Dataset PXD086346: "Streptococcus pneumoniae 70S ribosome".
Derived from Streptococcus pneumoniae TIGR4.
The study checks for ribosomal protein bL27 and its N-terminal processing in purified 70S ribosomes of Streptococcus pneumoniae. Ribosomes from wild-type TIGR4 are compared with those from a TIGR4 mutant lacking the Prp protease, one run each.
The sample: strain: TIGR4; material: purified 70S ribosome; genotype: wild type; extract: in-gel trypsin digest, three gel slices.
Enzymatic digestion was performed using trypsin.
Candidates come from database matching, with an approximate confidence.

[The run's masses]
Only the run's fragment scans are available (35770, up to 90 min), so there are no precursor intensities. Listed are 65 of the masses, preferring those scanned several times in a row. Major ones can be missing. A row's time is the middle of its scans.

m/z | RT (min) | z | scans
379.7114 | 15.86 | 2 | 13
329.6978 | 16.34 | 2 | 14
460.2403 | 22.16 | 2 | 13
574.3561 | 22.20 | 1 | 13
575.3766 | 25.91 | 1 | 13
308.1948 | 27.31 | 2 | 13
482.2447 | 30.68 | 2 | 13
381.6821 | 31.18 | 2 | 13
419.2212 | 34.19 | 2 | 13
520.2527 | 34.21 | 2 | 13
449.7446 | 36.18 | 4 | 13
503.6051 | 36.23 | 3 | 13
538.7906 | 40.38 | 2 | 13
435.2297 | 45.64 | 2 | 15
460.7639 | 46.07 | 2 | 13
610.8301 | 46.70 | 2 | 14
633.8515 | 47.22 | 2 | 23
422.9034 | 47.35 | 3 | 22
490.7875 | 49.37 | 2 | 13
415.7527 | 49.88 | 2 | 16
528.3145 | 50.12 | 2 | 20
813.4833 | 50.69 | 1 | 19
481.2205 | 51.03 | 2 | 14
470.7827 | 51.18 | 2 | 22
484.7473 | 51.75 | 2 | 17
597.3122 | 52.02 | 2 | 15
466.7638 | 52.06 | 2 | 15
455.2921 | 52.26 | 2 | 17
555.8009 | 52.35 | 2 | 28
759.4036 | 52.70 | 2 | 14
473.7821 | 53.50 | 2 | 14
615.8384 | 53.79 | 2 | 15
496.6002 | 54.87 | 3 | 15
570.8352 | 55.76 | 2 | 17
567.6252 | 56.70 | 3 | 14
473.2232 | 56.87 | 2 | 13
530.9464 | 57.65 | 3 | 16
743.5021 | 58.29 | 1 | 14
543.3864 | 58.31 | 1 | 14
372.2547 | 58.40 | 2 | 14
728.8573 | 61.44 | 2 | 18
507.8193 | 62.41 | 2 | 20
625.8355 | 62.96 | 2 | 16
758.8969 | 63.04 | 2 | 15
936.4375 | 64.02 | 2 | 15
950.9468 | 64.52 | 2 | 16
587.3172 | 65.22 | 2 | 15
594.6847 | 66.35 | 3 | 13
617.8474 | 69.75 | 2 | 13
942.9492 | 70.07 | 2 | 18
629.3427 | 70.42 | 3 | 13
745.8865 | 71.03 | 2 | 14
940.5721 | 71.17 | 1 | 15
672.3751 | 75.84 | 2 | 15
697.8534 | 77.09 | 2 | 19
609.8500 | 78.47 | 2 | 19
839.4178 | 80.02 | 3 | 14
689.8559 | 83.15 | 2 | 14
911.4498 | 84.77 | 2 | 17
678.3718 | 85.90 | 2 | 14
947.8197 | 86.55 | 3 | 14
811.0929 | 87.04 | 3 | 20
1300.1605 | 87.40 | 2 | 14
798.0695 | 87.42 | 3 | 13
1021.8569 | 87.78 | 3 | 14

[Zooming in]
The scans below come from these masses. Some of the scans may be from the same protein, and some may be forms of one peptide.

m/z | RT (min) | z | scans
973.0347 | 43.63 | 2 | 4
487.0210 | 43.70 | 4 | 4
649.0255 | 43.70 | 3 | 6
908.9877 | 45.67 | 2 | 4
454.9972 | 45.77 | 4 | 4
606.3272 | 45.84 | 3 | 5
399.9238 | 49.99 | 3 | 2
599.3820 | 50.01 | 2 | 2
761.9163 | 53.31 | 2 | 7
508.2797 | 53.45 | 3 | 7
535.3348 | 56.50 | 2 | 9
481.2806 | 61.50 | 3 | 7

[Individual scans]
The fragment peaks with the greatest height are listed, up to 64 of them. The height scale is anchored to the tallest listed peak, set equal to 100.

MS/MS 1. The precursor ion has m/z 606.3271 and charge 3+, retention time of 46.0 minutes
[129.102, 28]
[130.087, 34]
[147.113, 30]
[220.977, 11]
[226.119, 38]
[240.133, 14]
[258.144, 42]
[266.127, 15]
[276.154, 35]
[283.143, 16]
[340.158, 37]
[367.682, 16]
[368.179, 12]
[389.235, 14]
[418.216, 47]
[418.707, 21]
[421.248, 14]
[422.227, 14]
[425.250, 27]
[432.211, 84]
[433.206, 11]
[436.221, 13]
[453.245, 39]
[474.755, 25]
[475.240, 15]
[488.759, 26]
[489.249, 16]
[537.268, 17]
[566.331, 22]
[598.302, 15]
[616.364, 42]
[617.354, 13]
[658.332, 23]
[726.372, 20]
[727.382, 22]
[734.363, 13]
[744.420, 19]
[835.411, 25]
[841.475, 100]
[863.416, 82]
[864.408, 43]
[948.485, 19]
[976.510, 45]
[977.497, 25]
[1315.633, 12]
Assignments:
841.475 → y8
432.211 → b7²⁺
863.416 → b7
976.510 → b8
616.364 → y6
258.144 → y2-H2O
453.245 → PQGGI internal
226.119 → PQ internal
340.158 → PQGG internal
276.154 → y2
130.087 → y1-NH3
147.113 → y1
129.102 → y1-H2O
488.759 → b8²⁺
835.411 → a7
658.332 → b12²⁺
566.331 → PQGGII internal
744.420 → y7
537.268 → b9²⁺
367.682 → b6²⁺
266.127 → b2
422.227 → b3
389.235 → y3
421.248 → y8²⁺
734.363 → b6
1315.633 → b12
Candidate: HQRPTNELPQGGIIEK
Posterior probability: 99%
From: Large ribosomal subunit protein uL24 (rplX, P60629)

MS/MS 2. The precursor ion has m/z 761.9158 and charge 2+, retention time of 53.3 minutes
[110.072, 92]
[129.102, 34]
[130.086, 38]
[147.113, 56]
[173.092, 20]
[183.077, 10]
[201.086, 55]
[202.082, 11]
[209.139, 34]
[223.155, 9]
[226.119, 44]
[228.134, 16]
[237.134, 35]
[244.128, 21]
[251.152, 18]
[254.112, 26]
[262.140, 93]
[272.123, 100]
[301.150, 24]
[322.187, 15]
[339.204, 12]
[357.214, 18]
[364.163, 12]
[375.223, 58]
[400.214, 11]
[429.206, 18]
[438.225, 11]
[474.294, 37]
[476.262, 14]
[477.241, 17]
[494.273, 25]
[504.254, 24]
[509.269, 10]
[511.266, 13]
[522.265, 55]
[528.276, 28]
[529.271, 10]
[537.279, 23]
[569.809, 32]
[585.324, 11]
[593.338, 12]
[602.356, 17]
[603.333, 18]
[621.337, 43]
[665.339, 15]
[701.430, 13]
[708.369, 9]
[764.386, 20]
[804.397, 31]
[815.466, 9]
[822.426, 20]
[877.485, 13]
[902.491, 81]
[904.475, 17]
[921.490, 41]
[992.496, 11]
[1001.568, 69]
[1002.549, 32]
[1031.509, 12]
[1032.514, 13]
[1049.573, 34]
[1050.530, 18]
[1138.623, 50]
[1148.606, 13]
Assignments:
272.123 → b3
262.140 → y2
110.072 → Imm-H
902.491 → y8
1001.568 → y9
375.223 → y3
147.113 → y1
201.086 → b2
522.265 → b5
1138.623 → y10
621.337 → b6
921.490 → b9
130.086 → y1-NH3
474.294 → y4
237.134 → HV internal
129.102 → y1-H2O
209.139 → HV-CO internal
569.809 → y10²⁺
804.397 → b8-H2O
254.112 → b3-H2O
494.273 → a5
301.150 → VSN internal
504.254 → b5-H2O
244.128 → a3
173.092 → a2
822.426 → b8
357.214 → y3-H2O
603.333 → b6-H2O
251.152 → IH internal
602.356 → y5
228.134 → VQ internal
322.187 → AIH internal
1148.606 → b11
701.430 → y6
1032.514 → b10-NH3
1031.509 → b10-H2O
593.338 → a6
202.082 → SN internal
585.324 → y5-NH3
183.077 → b2-H2O
815.466 → y7
223.155 → IH-CO internal
708.369 → b7
Candidate: EAAIHVSNVQVLDK
Posterior probability: 99%
From: Large ribosomal subunit protein uL24 (rplX, P60629)

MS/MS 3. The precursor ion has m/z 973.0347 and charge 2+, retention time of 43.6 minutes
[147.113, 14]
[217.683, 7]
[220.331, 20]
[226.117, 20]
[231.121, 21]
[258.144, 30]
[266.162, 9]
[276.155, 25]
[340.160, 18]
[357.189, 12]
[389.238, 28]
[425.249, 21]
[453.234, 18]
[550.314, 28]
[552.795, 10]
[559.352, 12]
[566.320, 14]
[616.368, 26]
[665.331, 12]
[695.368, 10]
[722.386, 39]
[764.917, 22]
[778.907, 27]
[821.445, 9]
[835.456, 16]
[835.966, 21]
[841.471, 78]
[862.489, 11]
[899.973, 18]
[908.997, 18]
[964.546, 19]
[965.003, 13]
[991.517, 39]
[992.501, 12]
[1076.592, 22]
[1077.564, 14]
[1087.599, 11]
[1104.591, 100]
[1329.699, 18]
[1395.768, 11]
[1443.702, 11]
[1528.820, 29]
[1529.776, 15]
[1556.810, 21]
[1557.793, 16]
Against scan 1, this peptide measures about 128.10 Da heavier. The peaks in common include that scan's y1, y2, y3, y6 and y8. Moved by the same mass, divided by the ion's charge: scan 1's b3 to 550.314 (b4 here), b7 to 991.517 (b8 here), b8 to 1104.591 (b9 here), b8²⁺ to 552.795 (b9²⁺ here), b12²⁺ to 722.386 (b13²⁺ here).
Assignments:
1104.591 → b9
841.471 → y8
722.386 → b13²⁺
991.517 → b8
258.144 → y2-H2O
389.238 → y3
550.314 → b4
778.907 → b14²⁺
616.368 → y6
276.155 → y2
1076.592 → a9
1556.810 → b14
226.117 → PQ internal
899.973 → b16²⁺
340.160 → PQGG internal
1329.699 → b11
908.997 → y16²⁺
835.456 → b15²⁺
147.113 → y1
559.352 → y5
1395.768 → y13
552.795 → b9²⁺
266.162 → b2
Candidate: KHQRPTNELPQGGIIEK
Posterior probability: 99%
From: Large ribosomal subunit protein uL24 (rplX, P60629)

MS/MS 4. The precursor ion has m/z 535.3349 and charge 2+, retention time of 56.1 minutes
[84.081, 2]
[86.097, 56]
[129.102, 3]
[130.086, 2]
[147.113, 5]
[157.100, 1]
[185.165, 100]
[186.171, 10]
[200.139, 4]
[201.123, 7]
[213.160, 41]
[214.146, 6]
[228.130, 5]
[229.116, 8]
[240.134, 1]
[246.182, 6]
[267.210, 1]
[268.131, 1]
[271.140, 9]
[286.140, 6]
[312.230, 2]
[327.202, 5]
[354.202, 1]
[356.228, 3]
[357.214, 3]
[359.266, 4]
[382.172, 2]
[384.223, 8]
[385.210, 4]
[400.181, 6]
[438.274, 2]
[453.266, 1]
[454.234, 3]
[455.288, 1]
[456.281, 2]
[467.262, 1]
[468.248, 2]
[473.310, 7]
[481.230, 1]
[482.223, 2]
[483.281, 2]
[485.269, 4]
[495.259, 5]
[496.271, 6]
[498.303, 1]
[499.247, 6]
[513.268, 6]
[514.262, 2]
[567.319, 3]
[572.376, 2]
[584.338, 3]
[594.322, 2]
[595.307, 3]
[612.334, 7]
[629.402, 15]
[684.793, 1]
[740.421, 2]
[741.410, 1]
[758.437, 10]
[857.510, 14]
Assignments:
185.165 → a2
86.097 → Imm-L/I
213.160 → b2
629.402 → y6
857.510 → y8
186.171 → a2+i
758.437 → y7
271.140 → GVN internal
384.223 → GVNI internal
229.116 → VE internal
201.123 → VE-CO internal
473.310 → y4
286.140 → VEG internal
246.182 → y2
400.181 → EGVN internal
327.202 → VNI internal
147.113 → y1
385.210 → VEGV internal
359.266 → y3
129.102 → y1-H2O
130.086 → y1-NH3
456.281 → y4-NH3
312.230 → b3
740.421 → y7-H2O
84.081 → Imm-K-NH3
572.376 → y5
741.410 → y7-NH3
268.131 → VEG-H2O internal
Candidate: VIVEGVNIVK
Posterior probability: 99%
From: Large ribosomal subunit protein uL24 (rplX, P60629)

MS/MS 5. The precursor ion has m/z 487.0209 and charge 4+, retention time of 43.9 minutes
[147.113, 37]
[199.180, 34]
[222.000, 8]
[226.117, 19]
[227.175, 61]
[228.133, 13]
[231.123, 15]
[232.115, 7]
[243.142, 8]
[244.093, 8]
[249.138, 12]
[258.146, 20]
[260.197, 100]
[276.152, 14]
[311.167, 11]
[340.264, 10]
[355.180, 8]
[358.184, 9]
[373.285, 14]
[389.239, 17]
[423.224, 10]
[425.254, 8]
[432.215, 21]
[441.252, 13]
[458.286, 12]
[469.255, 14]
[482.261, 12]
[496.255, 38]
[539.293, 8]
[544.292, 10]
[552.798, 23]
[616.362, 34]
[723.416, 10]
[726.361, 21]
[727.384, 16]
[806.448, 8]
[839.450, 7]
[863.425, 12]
The same neutral mass as scan 3, in a different charge state and at about the same time. Recurring here: scan 3's b9²⁺, y1, y2, y3 and y6.
Assignments:
496.255 → b8²⁺
147.113 → y1
616.362 → y6
552.798 → b9²⁺
258.146 → y2-H2O
389.239 → y3
276.152 → y2
228.133 → GGI internal
423.224 → b7-NH3²⁺
Candidate: KHQRPTNELPQGGIIEK
Posterior probability: 90%
From: Large ribosomal subunit protein uL24 (rplX, P60629)

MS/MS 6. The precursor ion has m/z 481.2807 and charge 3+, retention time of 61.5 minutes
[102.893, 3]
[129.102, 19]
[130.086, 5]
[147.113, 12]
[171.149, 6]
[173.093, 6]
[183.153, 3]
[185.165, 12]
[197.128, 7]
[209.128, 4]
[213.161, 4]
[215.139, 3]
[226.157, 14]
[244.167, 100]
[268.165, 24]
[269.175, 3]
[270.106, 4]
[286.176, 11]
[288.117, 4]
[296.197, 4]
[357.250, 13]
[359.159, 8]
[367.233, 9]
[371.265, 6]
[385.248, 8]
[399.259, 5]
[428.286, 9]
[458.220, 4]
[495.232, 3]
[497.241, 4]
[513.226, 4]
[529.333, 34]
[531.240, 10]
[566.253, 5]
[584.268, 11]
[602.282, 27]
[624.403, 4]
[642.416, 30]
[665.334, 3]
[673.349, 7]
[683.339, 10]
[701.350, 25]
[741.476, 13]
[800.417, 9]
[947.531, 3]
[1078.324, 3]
Assignments:
244.167 → y2
529.333 → y5
642.416 → y6
602.282 → b6
701.350 → b7
268.165 → LTA-H2O internal
129.102 → y1-H2O
226.157 → y2-H2O
741.476 → y7
357.250 → y3
185.165 → VL-CO internal
147.113 → y1
286.176 → LTA internal
584.268 → b6-H2O
531.240 → b5
683.339 → b7-H2O
800.417 → b8
428.286 → y4
385.248 → VLTA internal
359.159 → GTEA internal
197.128 → LT-H2O internal
673.349 → a7
173.093 → TA internal
130.086 → y1-NH3
399.259 → LTAL internal
624.403 → y6-H2O
213.161 → VL internal
288.117 → GTE internal
513.226 → b5-H2O
215.139 → LT internal
Candidate: DKGTEAVVLTALPK
Posterior probability: 99%
From: Large ribosomal subunit protein uL24 (rplX, P60629)

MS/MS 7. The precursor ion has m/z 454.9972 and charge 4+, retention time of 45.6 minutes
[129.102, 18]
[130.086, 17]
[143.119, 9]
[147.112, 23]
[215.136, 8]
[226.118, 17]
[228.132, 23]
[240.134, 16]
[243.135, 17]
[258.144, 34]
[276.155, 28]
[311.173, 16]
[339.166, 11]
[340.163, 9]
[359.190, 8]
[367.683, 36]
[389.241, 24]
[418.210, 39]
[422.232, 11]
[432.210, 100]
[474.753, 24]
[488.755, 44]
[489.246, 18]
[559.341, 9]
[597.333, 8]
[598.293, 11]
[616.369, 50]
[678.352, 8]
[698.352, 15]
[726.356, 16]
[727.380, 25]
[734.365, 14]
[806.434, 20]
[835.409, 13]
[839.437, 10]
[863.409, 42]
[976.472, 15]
Same neutral mass as scan 1, at another charge and at about the same time. Recurring here: scan 1's b6²⁺, b7, b7²⁺, b8²⁺, y1, y2, y3 and y6.
Assignments:
432.210 → b7²⁺
616.369 → y6
488.755 → b8²⁺
863.409 → b7
367.683 → b6²⁺
258.144 → y2-H2O
276.155 → y2
389.241 → y3
147.112 → y1
129.102 → y1-H2O
226.118 → PQ internal
243.135 → EL internal
130.086 → y1-NH3
734.365 → b6
422.232 → b3
340.163 → PQGG internal
559.341 → y5
Candidate: HQRPTNELPQGGIIEK
Posterior probability: 99%
From: Large ribosomal subunit protein uL24 (rplX, P60629)

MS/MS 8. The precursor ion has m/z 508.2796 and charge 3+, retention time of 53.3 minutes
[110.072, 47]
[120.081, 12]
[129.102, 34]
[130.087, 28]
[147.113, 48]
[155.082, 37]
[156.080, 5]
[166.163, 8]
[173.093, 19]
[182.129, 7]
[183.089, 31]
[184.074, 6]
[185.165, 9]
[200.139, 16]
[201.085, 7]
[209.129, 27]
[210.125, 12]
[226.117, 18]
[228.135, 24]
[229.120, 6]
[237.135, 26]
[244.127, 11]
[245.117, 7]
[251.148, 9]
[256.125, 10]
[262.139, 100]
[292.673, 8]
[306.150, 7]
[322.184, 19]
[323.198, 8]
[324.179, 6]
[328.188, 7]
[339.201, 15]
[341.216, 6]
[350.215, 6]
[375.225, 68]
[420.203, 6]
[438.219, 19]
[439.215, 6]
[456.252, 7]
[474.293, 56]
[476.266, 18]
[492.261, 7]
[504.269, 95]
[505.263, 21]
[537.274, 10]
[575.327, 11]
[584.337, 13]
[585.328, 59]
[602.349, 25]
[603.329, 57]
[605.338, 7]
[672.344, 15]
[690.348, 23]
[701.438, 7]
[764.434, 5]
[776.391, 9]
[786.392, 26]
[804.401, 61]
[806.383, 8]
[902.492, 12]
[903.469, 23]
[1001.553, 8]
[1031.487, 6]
Same neutral mass as scan 2, in a different charge state and at about the same time. The peaks in common include that scan's b2, y1, y2, y3, y4, y5, y8 and y9.
Assignments:
262.139 → y2
375.225 → y3
804.401 → b8-H2O
585.328 → y5-NH3
603.329 → b6-H2O
474.293 → y4
147.113 → y1
110.072 → Imm-H
129.102 → y1-H2O
130.087 → y1-NH3
237.135 → HV internal
602.349 → y5
228.135 → VQ internal
690.348 → b7-H2O
903.469 → b9-H2O
173.093 → a2
200.139 → VQ-CO internal
584.337 → y5-H2O
902.492 → y8
244.127 → a3
251.148 → IH internal
292.673 → y5-H2O²⁺
1001.553 → y9
201.085 → b2
328.188 → VLD internal
245.117 → y2-NH3
229.120 → LD internal
341.216 → QVL internal
Candidate: EAAIHVSNVQVLDK
Posterior probability: 99%
From: Large ribosomal subunit protein uL24 (rplX, P60629)

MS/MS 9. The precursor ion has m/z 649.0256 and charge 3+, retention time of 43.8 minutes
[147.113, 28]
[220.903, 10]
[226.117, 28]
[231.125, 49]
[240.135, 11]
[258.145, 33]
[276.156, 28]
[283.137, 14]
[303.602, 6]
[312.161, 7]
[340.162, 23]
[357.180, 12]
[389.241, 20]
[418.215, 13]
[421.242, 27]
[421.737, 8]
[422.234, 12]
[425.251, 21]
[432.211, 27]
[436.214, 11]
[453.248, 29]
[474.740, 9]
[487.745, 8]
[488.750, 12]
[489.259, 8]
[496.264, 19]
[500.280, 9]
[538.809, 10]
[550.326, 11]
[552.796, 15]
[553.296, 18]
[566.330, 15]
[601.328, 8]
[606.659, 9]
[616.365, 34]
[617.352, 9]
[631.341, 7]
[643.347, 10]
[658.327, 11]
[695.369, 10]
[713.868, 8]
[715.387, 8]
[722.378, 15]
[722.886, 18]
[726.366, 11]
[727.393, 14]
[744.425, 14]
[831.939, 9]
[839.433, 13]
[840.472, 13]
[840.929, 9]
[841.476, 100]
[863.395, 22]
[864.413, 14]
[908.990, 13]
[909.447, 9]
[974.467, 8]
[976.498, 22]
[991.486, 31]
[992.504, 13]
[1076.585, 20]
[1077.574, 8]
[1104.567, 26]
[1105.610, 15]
Same neutral mass as scan 3, in a different charge state and at about the same time. Recurring here: that scan's b9²⁺, b13²⁺, y1, y2, y3, y6, y8 and y16²⁺.
Assignments:
841.476 → y8
616.365 → y6
258.145 → y2-H2O
453.248 → PQGGI internal
147.113 → y1
226.117 → PQ internal
276.156 → y2
421.242 → y8²⁺
340.162 → PQGG internal
389.241 → y3
496.264 → b8²⁺
553.296 → b9²⁺+i
722.886 → b13²⁺+i
722.378 → b13²⁺
566.330 → PQGGII internal
552.796 → b9²⁺
744.425 → y7
727.393 → y7-NH3
908.990 → y16²⁺
840.472 → y15²⁺
357.180 → NEL internal
550.326 → b4
643.347 → prec-NH3³⁺
831.939 → y15-NH3²⁺
713.868 → b13-NH3²⁺
601.328 → b10²⁺
487.745 → b8-NH3²⁺
974.467 → b8-NH3
Candidate: KHQRPTNELPQGGIIEK
Posterior probability: 99%
From: Large ribosomal subunit protein uL24 (rplX, P60629)

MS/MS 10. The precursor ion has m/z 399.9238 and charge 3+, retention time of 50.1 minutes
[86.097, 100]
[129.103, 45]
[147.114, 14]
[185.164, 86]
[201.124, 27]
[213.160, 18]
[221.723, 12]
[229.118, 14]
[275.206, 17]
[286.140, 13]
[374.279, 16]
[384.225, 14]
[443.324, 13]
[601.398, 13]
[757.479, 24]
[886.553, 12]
Compared with scan 4, the neutral mass is about 128.09 Da heavier. Shared peaks include that scan's b2 and y1. Shifted by that mass: scan 4's y2 to 374.279 (y3 here), y4 to 601.398 (y5 here), y6 to 757.479 (y7 here).
Assignments:
86.097 → Imm-L/I
185.164 → a2
129.103 → y1-H2O
201.124 → VE-CO internal
757.479 → y7
213.160 → b2
275.206 → y2
374.279 → y3
147.114 → y1
229.118 → VE internal
384.225 → GVNI internal
601.398 → y5
286.140 → VEG internal
886.553 → y8
Candidate: VIVEGVNIVKK
Posterior probability: 99%
From: Large ribosomal subunit protein uL24 (rplX, P60629)

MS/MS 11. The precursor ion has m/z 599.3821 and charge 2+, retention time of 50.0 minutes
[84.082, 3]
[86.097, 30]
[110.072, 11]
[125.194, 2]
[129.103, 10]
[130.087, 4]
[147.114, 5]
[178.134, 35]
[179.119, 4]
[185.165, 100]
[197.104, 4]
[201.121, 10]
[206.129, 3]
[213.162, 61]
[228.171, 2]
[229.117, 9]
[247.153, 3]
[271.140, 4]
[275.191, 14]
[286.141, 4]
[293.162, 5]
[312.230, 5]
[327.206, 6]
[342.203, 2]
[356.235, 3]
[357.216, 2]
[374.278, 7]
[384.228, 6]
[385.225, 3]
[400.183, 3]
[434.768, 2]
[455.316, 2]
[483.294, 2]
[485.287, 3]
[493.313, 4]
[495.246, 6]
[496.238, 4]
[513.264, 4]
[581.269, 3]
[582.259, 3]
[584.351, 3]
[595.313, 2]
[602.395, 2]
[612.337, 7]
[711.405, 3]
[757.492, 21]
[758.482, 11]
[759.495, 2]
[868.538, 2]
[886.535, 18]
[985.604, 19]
The same neutral mass as scan 10, at another charge and at about the same time. Recurring here: scan 10's b2, y1, y3, y7 and y8.
Assignments:
185.165 → a2
213.162 → b2
86.097 → Imm-L/I
757.492 → y7
985.604 → y9
886.535 → y8
129.103 → y1-H2O
374.278 → y3
384.228 → GVNI internal
327.206 → VNI internal
312.230 → b3
147.114 → y1
493.313 → y9²⁺
286.141 → VEG internal
271.140 → GVN internal
130.087 → y1-NH3
711.405 → b7
84.082 → Imm-K-NH3
400.183 → EGVN internal
228.171 → VK internal
434.768 → y8-H2O²⁺
868.538 → y8-H2O
342.203 → IVE internal
Candidate: VIVEGVNIVKK
Posterior probability: 98%
From: Large ribosomal subunit protein uL24 (rplX, P60629)

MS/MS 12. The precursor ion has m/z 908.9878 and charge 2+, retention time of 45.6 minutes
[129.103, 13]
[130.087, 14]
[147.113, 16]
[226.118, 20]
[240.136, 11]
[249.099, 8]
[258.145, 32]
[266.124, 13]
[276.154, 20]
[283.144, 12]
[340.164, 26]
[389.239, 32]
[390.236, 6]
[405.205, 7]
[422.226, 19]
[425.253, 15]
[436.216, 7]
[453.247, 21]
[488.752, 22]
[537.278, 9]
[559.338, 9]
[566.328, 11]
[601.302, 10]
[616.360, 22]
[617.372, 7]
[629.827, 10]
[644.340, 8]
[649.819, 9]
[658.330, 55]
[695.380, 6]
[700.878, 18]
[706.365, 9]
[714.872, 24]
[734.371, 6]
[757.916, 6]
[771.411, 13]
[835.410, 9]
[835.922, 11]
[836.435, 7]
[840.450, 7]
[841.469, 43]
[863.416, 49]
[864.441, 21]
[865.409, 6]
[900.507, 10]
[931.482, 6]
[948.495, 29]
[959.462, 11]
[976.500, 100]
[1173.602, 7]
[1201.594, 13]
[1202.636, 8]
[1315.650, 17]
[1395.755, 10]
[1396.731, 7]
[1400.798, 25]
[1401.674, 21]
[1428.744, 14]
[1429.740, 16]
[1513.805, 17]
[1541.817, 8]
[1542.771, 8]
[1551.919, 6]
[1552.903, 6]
The same neutral mass as scan 7, in a different charge state and at about the same time. The peaks in common include that scan's b6, b7, b8²⁺, y1, y2, y3, y5 and y6.
Assignments:
976.500 → b8
658.330 → b12²⁺
863.416 → b7
841.469 → y8
258.145 → y2-H2O
389.239 → y3
948.495 → a8
340.164 → PQGG internal
714.872 → b13²⁺
488.752 → b8²⁺
616.360 → y6
453.247 → PQGGI internal
276.154 → y2
226.118 → PQ internal
422.226 → b3
1315.650 → b12
1429.740 → b13+i
147.113 → y1
1428.744 → b13
130.087 → y1-NH3
771.411 → b14²⁺
129.103 → y1-H2O
266.124 → b2
1201.594 → b10
566.328 → PQGGII internal
835.922 → b15²⁺
959.462 → b8-NH3
1395.755 → y13
601.302 → b10²⁺
629.827 → b11²⁺
706.365 → b13-NH3²⁺
559.338 → y5
537.278 → b9²⁺
649.819 → b12-NH3²⁺
249.099 → b2-NH3
1541.817 → b14
840.450 → y15²⁺
405.205 → b3-NH3
734.371 → b6
Candidate: HQRPTNELPQGGIIEK
Posterior probability: 99%
From: Large ribosomal subunit protein uL24 (rplX, P60629)

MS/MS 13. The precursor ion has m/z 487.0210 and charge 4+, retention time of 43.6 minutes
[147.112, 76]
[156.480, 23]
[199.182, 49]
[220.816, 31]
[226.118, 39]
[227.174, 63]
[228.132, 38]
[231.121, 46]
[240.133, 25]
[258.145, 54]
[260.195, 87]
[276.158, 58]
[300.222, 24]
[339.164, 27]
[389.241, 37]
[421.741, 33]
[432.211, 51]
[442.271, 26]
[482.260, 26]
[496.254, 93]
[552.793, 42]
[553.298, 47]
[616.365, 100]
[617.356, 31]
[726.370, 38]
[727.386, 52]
The same neutral mass as scan 3, in a different charge state and at about the same time. The peaks in common include that scan's b9²⁺, y1, y2, y3 and y6.
Assignments:
616.365 → y6
496.254 → b8²⁺
147.112 → y1
227.174 → II internal
276.158 → y2
258.145 → y2-H2O
727.386 → y7-NH3
199.182 → II-CO internal
553.298 → b9²⁺+i
552.793 → b9²⁺
226.118 → PQ internal
228.132 → GGI internal
389.241 → y3
Candidate: KHQRPTNELPQGGIIEK
Posterior probability: 90%
From: Large ribosomal subunit protein uL24 (rplX, P60629)

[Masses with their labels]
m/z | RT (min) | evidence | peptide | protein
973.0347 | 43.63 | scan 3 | KHQRPTNELPQGGIIEK | rplX
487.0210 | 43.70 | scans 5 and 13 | KHQRPTNELPQGGIIEK | rplX
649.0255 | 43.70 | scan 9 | KHQRPTNELPQGGIIEK | rplX
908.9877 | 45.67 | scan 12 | HQRPTNELPQGGIIEK | rplX
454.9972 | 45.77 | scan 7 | HQRPTNELPQGGIIEK | rplX
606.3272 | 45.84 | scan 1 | HQRPTNELPQGGIIEK | rplX
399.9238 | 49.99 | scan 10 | VIVEGVNIVKK | rplX
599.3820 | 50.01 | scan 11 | VIVEGVNIVKK | rplX
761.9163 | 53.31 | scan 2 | EAAIHVSNVQVLDK | rplX
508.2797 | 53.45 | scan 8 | EAAIHVSNVQVLDK | rplX
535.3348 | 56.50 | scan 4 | VIVEGVNIVK | rplX
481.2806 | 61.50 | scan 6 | DKGTEAVVLTALPK | rplX

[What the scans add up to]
- Scans 1, 2, 3, 4, 5, 6, 7, 8, 9, 10, 11, 12 and 13: 6 peptides of Large ribosomal subunit protein uL24 (rplX, P60629). These scans cover residues 16-29 and 33-73 of its 101 residues.